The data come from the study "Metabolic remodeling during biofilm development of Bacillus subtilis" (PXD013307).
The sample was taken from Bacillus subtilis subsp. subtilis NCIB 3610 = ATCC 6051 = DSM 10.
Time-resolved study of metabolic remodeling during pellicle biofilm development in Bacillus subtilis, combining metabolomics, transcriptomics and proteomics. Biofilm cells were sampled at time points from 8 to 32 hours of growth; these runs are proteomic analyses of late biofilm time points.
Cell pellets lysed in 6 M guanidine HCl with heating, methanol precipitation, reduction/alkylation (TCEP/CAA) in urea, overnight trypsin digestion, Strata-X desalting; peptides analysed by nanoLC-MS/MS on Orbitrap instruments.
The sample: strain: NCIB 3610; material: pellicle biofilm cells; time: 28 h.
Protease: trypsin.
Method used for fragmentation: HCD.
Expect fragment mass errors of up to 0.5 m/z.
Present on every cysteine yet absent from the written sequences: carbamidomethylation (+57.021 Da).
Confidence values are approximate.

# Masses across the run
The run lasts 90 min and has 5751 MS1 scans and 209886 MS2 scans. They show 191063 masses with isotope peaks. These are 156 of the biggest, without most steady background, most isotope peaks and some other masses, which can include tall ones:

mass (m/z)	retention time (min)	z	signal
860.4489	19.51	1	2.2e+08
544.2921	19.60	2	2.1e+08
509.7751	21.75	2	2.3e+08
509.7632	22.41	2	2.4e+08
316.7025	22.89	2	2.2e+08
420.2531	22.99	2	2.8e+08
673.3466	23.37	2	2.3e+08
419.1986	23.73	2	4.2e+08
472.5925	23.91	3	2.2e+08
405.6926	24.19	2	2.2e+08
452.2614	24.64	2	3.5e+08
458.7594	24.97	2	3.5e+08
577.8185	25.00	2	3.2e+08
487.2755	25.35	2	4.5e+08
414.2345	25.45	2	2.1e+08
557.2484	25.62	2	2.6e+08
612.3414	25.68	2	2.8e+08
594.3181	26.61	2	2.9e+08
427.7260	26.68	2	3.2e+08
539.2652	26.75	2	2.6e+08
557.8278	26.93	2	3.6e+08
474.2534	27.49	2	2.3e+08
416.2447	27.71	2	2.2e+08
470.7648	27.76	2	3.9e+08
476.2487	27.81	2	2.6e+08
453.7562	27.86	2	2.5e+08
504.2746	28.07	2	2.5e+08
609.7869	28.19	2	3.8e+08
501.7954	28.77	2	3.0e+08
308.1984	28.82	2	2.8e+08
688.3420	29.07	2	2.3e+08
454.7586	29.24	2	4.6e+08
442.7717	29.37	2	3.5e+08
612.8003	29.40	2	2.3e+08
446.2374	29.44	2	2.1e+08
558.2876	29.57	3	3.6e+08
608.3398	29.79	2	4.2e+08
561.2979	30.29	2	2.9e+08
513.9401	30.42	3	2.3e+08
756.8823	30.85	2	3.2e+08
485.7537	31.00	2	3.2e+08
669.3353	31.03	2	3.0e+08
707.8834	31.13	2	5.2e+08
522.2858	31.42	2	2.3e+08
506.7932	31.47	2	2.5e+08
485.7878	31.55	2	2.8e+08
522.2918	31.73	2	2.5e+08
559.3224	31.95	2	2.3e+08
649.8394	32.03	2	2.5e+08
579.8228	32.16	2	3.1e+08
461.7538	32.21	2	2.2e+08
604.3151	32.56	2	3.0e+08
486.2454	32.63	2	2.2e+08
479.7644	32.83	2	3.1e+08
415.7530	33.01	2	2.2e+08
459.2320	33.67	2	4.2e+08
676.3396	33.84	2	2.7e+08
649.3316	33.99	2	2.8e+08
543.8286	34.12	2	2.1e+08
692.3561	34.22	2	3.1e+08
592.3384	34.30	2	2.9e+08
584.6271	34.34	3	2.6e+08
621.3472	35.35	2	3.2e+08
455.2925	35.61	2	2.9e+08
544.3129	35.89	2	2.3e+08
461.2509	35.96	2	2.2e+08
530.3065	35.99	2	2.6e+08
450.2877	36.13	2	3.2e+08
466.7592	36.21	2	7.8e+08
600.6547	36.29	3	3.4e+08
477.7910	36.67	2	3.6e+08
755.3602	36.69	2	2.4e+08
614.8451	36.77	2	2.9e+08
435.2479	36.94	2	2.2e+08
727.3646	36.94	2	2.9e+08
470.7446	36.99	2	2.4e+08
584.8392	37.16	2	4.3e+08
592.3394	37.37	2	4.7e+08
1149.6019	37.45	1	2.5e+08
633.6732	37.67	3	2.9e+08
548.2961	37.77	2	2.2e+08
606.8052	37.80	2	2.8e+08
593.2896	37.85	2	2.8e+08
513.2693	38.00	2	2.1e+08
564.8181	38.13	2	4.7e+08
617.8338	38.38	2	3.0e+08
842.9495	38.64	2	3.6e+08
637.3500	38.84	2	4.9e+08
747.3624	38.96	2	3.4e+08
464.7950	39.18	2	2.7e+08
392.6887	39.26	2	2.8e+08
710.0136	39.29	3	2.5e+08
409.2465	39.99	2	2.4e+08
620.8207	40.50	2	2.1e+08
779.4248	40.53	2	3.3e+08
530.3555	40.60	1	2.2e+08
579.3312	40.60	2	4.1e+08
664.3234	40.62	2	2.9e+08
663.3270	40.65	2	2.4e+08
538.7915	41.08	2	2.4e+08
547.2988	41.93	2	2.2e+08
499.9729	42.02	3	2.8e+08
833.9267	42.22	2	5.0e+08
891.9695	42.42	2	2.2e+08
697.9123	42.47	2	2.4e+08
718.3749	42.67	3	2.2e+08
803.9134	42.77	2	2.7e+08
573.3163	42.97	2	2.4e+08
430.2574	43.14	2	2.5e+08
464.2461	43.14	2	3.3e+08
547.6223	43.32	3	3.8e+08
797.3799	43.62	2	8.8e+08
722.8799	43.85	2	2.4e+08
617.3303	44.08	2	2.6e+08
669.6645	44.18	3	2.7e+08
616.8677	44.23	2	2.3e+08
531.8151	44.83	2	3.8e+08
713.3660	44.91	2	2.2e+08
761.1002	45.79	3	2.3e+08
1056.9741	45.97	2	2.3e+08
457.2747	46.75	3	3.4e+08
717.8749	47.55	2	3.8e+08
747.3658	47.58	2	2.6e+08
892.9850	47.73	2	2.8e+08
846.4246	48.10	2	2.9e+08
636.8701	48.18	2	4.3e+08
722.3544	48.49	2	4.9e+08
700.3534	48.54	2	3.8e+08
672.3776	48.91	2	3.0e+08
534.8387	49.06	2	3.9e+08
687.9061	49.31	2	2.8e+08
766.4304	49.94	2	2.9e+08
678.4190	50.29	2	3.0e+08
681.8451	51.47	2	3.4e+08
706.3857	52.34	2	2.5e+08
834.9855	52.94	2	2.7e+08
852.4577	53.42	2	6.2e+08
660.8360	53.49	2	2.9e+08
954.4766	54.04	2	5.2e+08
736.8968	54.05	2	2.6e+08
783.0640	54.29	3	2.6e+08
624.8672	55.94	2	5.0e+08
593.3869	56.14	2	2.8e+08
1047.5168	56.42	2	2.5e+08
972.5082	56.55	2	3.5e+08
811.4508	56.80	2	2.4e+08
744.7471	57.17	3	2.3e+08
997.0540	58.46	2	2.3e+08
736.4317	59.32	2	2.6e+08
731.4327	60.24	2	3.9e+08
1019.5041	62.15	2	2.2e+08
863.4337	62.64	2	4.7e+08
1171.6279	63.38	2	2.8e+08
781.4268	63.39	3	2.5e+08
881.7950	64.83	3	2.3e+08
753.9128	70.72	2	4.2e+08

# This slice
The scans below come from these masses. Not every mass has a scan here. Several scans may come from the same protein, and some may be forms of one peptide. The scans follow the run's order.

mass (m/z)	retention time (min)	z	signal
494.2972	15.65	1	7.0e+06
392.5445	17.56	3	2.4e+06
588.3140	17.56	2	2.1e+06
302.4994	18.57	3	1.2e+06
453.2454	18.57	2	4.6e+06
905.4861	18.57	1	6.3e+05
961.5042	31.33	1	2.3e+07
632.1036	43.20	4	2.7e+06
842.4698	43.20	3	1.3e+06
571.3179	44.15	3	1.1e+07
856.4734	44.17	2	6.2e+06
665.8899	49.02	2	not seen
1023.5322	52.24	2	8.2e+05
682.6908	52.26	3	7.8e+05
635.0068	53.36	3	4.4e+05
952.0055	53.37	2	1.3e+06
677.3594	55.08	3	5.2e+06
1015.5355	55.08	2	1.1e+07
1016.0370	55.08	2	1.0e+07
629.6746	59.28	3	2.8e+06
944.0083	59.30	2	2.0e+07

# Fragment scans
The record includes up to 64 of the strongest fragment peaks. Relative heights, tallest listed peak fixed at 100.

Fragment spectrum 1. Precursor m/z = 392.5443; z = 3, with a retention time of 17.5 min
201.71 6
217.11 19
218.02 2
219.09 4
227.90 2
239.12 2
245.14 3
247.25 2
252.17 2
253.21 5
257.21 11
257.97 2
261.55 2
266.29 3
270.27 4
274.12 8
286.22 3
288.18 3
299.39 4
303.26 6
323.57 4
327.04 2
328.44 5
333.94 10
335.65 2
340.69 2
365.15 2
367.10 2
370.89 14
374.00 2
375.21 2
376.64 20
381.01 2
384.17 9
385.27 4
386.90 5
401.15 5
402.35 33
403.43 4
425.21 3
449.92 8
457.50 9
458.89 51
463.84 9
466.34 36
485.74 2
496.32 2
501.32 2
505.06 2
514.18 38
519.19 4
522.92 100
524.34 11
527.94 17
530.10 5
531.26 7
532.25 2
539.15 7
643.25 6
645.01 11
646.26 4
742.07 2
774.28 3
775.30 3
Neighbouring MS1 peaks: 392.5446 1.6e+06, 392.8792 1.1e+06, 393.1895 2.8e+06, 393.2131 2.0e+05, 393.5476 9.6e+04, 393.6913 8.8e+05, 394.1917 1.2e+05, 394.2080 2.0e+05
Likeliest peptide: MIREDEVRK
Probability correct: 99%
Close rivals: none
Protein: Iron-sulfur cluster carrier protein (salA, P50863)
Marked peaks:
a2	217.11
b2	245.14
y2	303.26
b3-NH3 or y3-H2O	384.17
b3	401.15
y3	402.35
y3 iso1	403.43
y7++	466.34
y8++	522.92
b4	530.10
y4	531.26
y4 iso1	532.25
b5	645.01
b6	774.28
y6	775.30

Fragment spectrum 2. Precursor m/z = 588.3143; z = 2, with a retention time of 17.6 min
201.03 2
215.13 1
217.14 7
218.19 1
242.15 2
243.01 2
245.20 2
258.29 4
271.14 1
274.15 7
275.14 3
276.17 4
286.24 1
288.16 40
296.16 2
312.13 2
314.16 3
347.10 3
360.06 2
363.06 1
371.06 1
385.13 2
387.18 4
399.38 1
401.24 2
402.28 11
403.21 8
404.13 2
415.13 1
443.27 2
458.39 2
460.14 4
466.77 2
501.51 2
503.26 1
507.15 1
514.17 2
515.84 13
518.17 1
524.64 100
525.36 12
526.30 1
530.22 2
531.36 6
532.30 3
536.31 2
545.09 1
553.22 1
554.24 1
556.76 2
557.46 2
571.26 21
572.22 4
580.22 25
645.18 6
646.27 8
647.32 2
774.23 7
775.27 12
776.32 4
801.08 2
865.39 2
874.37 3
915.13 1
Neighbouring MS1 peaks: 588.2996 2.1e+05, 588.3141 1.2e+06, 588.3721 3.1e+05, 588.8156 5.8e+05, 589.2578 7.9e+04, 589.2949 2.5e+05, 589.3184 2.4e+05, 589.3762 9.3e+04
Same neutral mass as scan 1, in a different charge state and at about the same time. The peaks in common include scan 1's b3, b4, b5, b6, y3, y4 and y6.
Likeliest peptide: MIREDEVRK
Probability correct: 98%
Close rivals: none
Protein: Iron-sulfur cluster carrier protein (salA, P50863)
Marked peaks:
a2	217.14
y3-NH3	385.13
b3	401.24
y3	402.28
y4-NH3	514.17
b4	530.22
y4	531.36
precursor-NH3++	580.22
b5	645.18
y5	646.27
y5 iso1	647.32
b6	774.23
y6	775.27
y6 iso1	776.32

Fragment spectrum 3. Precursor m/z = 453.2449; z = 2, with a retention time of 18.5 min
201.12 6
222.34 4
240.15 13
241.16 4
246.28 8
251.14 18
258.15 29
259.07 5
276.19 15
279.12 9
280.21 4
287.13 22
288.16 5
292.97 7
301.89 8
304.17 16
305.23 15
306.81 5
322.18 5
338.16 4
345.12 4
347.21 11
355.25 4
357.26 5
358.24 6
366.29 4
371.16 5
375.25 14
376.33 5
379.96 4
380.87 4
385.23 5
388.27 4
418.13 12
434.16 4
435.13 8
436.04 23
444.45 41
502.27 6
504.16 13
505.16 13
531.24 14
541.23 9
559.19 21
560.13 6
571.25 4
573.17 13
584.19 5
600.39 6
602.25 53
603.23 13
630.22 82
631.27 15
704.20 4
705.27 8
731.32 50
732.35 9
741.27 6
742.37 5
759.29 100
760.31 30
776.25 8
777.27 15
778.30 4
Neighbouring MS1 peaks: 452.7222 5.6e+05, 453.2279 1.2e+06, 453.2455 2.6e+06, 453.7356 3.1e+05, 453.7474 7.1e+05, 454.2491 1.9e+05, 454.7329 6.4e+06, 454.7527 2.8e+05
Likeliest peptide: FRAPSAEK
Probability correct: 99%
Close rivals: none
Protein: Iron-sulfur cluster carrier protein (salA, P50863)
Marked peaks:
y2-H2O	258.15
y2 or a2	276.19
b2-NH3	287.13
b2	304.17
y3 or a3	347.21
b3-H2O	357.26
b3-NH3	358.24
b3	375.25
b3 iso1	376.33
y4	434.16
precursor-H2O++	444.45
y5	531.24
b5-H2O	541.23
b5	559.19
b5 iso1	560.13
y6-H2O	584.19
y6	602.25
y6 iso1	603.23
b6	630.22
b6 iso1	631.27
b7	759.29
b7 iso1	760.31

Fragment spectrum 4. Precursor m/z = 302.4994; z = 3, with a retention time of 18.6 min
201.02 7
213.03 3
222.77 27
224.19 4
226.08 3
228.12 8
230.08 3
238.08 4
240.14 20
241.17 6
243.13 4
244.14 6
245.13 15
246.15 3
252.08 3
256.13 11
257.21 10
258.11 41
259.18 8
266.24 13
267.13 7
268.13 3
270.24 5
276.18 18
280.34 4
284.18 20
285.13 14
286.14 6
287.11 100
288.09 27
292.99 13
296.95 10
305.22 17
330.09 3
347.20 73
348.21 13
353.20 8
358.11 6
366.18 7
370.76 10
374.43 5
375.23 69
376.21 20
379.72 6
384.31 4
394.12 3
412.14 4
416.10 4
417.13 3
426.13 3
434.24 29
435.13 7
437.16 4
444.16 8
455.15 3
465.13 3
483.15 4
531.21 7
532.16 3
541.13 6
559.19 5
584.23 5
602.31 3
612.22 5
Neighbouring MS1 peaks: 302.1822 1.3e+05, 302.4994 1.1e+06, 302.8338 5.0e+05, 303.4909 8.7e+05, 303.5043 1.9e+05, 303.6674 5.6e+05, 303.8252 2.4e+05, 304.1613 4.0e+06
Same neutral mass as scan 3, in a different charge state and at about the same time. Shared peaks include scan 3's b3, y4, y5 and y6.
Likeliest peptide: FRAPSAEK
Probability correct: 99%
Close rivals: none
Protein: Iron-sulfur cluster carrier protein (salA, P50863)
Marked peaks:
y5++	266.24
y2	276.18
b2-NH3	287.11
y3	347.20
b3	375.23
b3 iso1	376.21
y4	434.24
y4 iso1	435.13
y5	531.21
y5 iso1	532.16
y6	602.31

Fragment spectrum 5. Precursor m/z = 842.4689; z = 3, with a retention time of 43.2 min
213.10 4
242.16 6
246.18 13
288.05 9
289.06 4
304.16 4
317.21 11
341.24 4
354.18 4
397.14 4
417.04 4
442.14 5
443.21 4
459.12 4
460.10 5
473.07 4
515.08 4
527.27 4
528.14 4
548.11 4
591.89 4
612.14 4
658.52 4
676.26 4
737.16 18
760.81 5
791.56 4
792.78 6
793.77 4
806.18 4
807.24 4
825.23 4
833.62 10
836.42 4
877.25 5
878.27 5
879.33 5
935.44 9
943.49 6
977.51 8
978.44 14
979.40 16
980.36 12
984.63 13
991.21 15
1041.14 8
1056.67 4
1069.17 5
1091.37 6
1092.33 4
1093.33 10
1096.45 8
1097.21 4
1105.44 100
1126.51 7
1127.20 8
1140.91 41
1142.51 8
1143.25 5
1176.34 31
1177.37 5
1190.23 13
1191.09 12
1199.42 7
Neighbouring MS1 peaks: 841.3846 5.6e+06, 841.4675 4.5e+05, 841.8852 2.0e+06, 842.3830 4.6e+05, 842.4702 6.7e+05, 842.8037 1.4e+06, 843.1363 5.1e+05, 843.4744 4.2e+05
Likeliest peptide: KLVGEMREPFLQRPLGELDAVK
Probability correct: 99%
Close rivals: none
Protein: Iron-sulfur cluster carrier protein (salA, P50863)
Marked peaks:
b2	242.16
y2	246.18
y3	317.21
b3	341.24
b6	658.52
b19+++	737.16
b8	943.49
b17++ or y17-H2O++	991.21
y19++	1093.33
b19++	1105.44
b20++	1140.91
y20++	1142.51
b21++ or y21-H2O++	1190.23
y21++	1199.42

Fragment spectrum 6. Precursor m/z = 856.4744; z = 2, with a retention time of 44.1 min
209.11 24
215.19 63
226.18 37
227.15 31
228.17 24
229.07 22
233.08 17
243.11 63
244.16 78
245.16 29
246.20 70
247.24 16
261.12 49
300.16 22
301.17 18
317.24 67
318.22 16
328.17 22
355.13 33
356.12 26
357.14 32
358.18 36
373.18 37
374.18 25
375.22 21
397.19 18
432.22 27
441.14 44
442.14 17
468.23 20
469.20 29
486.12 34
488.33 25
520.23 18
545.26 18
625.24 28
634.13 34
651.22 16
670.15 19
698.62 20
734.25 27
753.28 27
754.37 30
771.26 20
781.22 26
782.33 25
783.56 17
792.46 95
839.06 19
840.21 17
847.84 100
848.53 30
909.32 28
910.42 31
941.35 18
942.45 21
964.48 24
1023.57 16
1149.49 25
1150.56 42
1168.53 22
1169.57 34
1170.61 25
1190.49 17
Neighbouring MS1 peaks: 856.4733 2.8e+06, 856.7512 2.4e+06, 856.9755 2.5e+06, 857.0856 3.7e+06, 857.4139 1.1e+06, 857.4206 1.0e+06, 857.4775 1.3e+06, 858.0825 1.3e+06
Compared with scan 5, this peptide measures about 813.45 Da lighter. Recurring here: scan 5's y2 and y3. Moved by the same mass, divided by the ion's charge: that scan's b19++ to 698.62 (b12++ here).
Likeliest peptide: EPFLQRPLGELDAVK
Probability correct: 99%
Close rivals: none
Protein: Iron-sulfur cluster carrier protein (salA, P50863)
Marked peaks:
b2-H2O	209.11
y2	246.20
y3-NH3	300.16
y3	317.24
y4	432.22
b4-H2O	469.20
y5	545.26
y12++	670.15
b12++	698.62
b6-H2O	753.28
b6-NH3	754.37
b6	771.26
precursor-H2O++	847.84
y9	941.35
b8-NH3	964.48
b10-H2O	1149.49

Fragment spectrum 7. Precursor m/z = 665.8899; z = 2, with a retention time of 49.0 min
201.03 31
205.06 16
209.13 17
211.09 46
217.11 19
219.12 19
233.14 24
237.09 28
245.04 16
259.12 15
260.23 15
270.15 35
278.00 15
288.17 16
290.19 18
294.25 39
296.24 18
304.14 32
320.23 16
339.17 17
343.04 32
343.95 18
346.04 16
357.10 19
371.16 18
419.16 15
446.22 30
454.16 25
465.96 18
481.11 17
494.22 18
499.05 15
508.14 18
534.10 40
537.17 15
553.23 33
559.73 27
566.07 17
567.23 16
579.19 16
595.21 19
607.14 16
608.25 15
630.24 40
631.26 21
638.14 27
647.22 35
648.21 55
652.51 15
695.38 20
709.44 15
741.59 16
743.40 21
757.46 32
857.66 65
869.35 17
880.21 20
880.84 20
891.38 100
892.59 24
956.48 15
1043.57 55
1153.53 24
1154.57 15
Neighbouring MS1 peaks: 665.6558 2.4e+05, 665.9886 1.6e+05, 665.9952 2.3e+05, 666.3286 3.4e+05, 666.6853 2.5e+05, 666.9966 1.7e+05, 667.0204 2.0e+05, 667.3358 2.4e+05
Likeliest peptide: STVSVNLAISLAR
Probability correct: 99%
Close rivals: none
Protein: Iron-sulfur cluster carrier protein (salA, P50863)
Marked peaks:
a3	260.23
b3-H2O	270.15
b3	288.17
b4-H2O	357.10
y4	446.22
y6	630.24
y6 iso1	631.26
y7	743.40
y8	857.66
y9	956.48
y10	1043.57

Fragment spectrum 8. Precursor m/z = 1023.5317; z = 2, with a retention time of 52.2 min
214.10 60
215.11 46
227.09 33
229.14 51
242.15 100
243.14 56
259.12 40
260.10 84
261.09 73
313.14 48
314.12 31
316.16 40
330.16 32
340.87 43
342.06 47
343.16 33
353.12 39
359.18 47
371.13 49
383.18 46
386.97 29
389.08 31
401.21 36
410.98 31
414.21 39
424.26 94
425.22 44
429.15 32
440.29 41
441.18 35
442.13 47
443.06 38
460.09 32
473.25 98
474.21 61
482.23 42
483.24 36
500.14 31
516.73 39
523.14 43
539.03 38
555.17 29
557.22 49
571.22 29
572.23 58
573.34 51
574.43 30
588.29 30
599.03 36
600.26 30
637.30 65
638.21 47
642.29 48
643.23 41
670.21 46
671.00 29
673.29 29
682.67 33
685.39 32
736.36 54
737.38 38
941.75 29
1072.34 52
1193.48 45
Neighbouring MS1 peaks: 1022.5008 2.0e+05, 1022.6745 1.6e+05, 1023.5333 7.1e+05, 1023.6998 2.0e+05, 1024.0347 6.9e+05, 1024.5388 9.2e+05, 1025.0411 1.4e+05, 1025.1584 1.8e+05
Likeliest peptide: TGTAEQM[Oxidation]QIQQEIVNVLK
Probability correct: 90%
Close rivals: none
Protein: Iron-sulfur cluster carrier protein (salA, P50863)
Marked peaks:
y2-H2O	242.15
y2 or b3	260.10
y3	359.18
b5-H2O	442.13
b5	460.09
y4	473.25
y5-NH3	555.17
b6-NH3	571.22
y5	572.23
b6	588.29
y6	685.39

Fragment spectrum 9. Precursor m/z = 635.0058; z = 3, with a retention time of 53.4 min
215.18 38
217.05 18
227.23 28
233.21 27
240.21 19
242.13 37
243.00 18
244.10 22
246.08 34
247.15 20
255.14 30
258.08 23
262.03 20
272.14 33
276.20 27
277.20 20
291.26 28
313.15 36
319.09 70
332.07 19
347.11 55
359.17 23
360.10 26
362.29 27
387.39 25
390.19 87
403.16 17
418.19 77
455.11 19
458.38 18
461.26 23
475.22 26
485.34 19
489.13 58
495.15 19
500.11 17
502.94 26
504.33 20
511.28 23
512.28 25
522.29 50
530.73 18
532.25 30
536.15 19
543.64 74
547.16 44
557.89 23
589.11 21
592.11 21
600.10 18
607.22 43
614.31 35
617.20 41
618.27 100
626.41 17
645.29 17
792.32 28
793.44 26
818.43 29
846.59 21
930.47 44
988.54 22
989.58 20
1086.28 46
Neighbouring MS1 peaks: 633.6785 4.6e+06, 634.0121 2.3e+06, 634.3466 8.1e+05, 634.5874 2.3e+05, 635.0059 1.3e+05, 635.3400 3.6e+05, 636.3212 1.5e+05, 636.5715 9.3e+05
Likeliest peptide: TLLNM[Oxidation]DNPPVFLAVASGK
Probability correct: 99%
Close rivals: none
Protein: Iron-sulfur cluster carrier protein (salA, P50863)
Marked peaks:
b2	215.18
y3	291.26
y4	362.29
y5	461.26
y10++	495.15
y6	532.25
y11++	543.64
y7	645.29
y8	792.32
b7	818.43
y10	988.54

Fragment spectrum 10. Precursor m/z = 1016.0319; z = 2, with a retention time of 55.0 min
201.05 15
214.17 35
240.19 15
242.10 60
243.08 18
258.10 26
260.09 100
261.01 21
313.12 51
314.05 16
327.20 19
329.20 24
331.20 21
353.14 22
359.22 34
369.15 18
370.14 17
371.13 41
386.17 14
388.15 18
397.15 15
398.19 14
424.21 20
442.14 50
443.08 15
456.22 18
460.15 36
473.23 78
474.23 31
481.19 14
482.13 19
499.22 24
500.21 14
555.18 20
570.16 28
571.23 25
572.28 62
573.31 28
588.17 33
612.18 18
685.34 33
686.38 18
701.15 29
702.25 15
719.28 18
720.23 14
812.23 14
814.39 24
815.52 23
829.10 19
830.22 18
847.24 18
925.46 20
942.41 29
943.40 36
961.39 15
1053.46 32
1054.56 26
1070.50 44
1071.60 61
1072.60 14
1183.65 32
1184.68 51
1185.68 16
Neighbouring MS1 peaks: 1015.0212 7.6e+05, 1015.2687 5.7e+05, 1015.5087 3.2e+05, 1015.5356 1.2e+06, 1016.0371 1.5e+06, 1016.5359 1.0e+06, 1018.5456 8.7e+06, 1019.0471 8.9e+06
Likeliest peptide: TGTAEQMQIQQEIVNVLK at M+1
Probability correct: 70%
Close rivals: TGTAEEMQIQQEIVNVLK - 20%
Protein: Iron-sulfur cluster carrier protein (salA, P50863), if the peptide is right
Marked peaks (first sequence):
y2-H2O or b3-H2O	242.10
y2 or b3	260.09
b4-H2O	313.12
b4	331.20
y3	359.22
b5-H2O	442.14
b5-H2O iso1	443.08
y4-NH3	456.22
b5	460.15
y4	473.23
y4 iso1	474.23
b6-H2O	570.16
y5	572.28
y5 iso1	573.31
b6	588.17
y6	685.34
y6 iso1	686.38
b7-H2O	701.15
b7	719.28
y7	814.39
b8	847.24
y8-NH3	925.46
y8	942.41
y9	1070.50
y10	1183.65

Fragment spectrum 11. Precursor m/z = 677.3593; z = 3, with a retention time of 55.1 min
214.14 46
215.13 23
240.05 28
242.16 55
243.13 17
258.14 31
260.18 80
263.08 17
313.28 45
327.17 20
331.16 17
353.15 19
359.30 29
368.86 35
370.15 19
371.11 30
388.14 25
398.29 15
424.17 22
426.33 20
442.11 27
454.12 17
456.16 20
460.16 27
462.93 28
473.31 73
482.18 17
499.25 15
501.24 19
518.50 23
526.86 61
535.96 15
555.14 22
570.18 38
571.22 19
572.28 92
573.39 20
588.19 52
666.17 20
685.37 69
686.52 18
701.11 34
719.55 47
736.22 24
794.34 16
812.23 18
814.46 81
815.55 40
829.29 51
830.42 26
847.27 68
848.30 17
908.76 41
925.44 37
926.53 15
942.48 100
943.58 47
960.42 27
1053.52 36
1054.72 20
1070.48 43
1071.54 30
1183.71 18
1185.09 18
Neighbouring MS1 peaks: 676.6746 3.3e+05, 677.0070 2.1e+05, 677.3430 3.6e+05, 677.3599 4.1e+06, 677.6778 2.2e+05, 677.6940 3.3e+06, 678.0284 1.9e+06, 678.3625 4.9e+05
Relative to scan 8, this peptide measures about 15.99 Da lighter. Shared peaks include that scan's b5, b6, y3, y4, y5 and y6.
Likeliest peptide: TGTAEQMQIQQEIVNVLK
Probability correct: 99%
Close rivals: none
Protein: Iron-sulfur cluster carrier protein (salA, P50863)
Marked peaks:
y2-H2O	242.16
y2	260.18
b4	331.16
y3	359.30
b5-H2O	442.11
b5	460.16
y4	473.31
y9++ or b10-H2O++	535.96
b6-H2O	570.18
y5	572.28
y5 iso1	573.39
b6	588.19
y6	685.37
y6 iso1	686.52
y7	814.46
y7 iso1	815.55
b8-H2O	829.29
b8-H2O iso1	830.42
b8	847.27
b8 iso1	848.30
y8	942.48
y8 iso1	943.58
b9	960.42
y9	1070.48
y9 iso1	1071.54
y10	1183.71

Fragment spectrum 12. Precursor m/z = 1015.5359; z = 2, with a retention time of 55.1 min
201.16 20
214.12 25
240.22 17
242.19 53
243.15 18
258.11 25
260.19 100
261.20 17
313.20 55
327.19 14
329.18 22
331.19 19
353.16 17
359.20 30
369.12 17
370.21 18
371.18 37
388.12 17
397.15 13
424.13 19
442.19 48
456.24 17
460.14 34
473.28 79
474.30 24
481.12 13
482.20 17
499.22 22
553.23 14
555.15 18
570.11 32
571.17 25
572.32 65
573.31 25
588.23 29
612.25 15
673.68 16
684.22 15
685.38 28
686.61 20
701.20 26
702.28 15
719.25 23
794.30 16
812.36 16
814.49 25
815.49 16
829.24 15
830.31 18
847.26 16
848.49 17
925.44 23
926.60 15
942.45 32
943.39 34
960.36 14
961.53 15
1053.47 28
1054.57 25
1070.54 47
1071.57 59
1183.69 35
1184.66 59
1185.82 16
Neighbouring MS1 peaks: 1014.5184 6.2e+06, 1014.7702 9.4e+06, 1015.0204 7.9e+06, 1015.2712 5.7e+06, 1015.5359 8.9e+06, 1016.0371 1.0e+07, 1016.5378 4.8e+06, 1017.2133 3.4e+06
The same neutral mass as scan 11, in a different charge state and at about the same time. Shared peaks include scan 11's y3, y4, y5, y6, y7, y8, y9 and y10.
Likeliest peptide: TGTAEQMQIQQEIVNVLK
Probability correct: 99%
Close rivals: none
Protein: Iron-sulfur cluster carrier protein (salA, P50863)
Marked peaks:
y2-H2O or b3-H2O	242.19
y2	260.19
b4-H2O	313.20
b4	331.19
y3	359.20
b5-H2O	442.19
y4-NH3	456.24
b5	460.14
y4	473.28
y4 iso1	474.30
y5	572.32
y5 iso1	573.31
b6	588.23
y6	685.38
b7-H2O	701.20
b7	719.25
y7	814.49
y7 iso1	815.49
b8-H2O	829.24
b8-NH3	830.31
b8	847.26
y8	942.45
b9-NH3	943.39
b9	960.36
y9	1070.54
y10	1183.69

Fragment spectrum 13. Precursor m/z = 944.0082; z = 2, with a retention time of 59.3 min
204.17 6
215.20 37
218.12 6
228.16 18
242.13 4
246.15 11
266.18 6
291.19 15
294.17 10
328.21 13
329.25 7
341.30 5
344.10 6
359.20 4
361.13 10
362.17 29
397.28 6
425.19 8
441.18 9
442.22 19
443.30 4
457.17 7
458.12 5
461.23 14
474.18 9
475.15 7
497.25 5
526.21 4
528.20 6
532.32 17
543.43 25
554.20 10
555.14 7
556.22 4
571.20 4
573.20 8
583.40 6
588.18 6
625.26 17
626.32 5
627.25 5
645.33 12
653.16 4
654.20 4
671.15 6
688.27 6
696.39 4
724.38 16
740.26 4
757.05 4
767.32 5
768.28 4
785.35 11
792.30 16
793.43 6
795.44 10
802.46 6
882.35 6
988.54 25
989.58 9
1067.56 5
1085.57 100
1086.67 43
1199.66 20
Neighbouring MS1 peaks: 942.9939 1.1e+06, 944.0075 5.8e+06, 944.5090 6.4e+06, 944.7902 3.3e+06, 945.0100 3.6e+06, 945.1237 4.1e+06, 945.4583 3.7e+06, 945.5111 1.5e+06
Compared with scan 9, this peptide measures about 15.99 Da lighter. Shared peaks include scan 9's y3, y4, y5, y6, y7, y8, y10 and y11++. Moved by the same mass: that scan's b7 to 802.46.
Likeliest peptide: TLLNMDNPPVFLAVASGK
Probability correct: 99%
Close rivals: none
Protein: Iron-sulfur cluster carrier protein (salA, P50863)
Marked peaks:
y2	204.17
b2	215.20
y3	291.19
b3	328.21
y4-H2O	344.10
y4	362.17
b4-NH3	425.19
b4	442.22
y5	461.23
y6	532.32
y11++	543.43
b5	573.20
y7-H2O	627.25
y7	645.33
b6	688.27
b7-NH3	785.35
y8	792.30
y8 iso1	793.43
b7	802.46
b8-NH3	882.35
y10	988.54
y10 iso1	989.58
y11	1085.57
y11 iso1	1086.67
y12	1199.66

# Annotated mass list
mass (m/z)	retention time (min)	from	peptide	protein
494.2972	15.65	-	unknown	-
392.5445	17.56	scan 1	MIREDEVRK	salA
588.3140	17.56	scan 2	MIREDEVRK	salA
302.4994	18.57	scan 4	FRAPSAEK	salA
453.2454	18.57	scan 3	FRAPSAEK	salA
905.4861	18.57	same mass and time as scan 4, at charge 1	FRAPSAEK	salA
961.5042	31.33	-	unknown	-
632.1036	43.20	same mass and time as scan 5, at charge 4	KLVGEMREPFLQRPLGELDAVK	salA
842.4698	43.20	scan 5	KLVGEMREPFLQRPLGELDAVK	salA
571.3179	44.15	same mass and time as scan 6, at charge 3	EPFLQRPLGELDAVK	salA
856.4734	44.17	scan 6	EPFLQRPLGELDAVK	salA
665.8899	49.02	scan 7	STVSVNLAISLAR	salA
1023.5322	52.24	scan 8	TGTAEQM[Oxidation]QIQQEIVNVLK	salA
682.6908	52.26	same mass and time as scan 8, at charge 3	TGTAEQM[Oxidation]QIQQEIVNVLK	salA
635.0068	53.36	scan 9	TLLNM[Oxidation]DNPPVFLAVASGK	salA
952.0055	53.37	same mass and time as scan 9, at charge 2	TLLNM[Oxidation]DNPPVFLAVASGK	salA
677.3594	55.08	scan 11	TGTAEQMQIQQEIVNVLK	salA
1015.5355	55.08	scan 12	TGTAEQMQIQQEIVNVLK	salA
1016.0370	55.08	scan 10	TGTAEQMQIQQEIVNVLK at M+1 (uncertain)	salA, if the peptide is right
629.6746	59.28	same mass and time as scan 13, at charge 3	TLLNMDNPPVFLAVASGK	salA
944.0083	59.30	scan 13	TLLNMDNPPVFLAVASGK	salA

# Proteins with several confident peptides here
- Scans 1, 2, 3, 4, 5, 6, 7, 8, 9, 11, 12 and 13: 7 peptides of Iron-sulfur cluster carrier protein (salA, P50863). These scans cover residues 1-30, 50-67, 89-96, 98-115 and 121-133 of its 352 residues. Scan 10 may belong here too.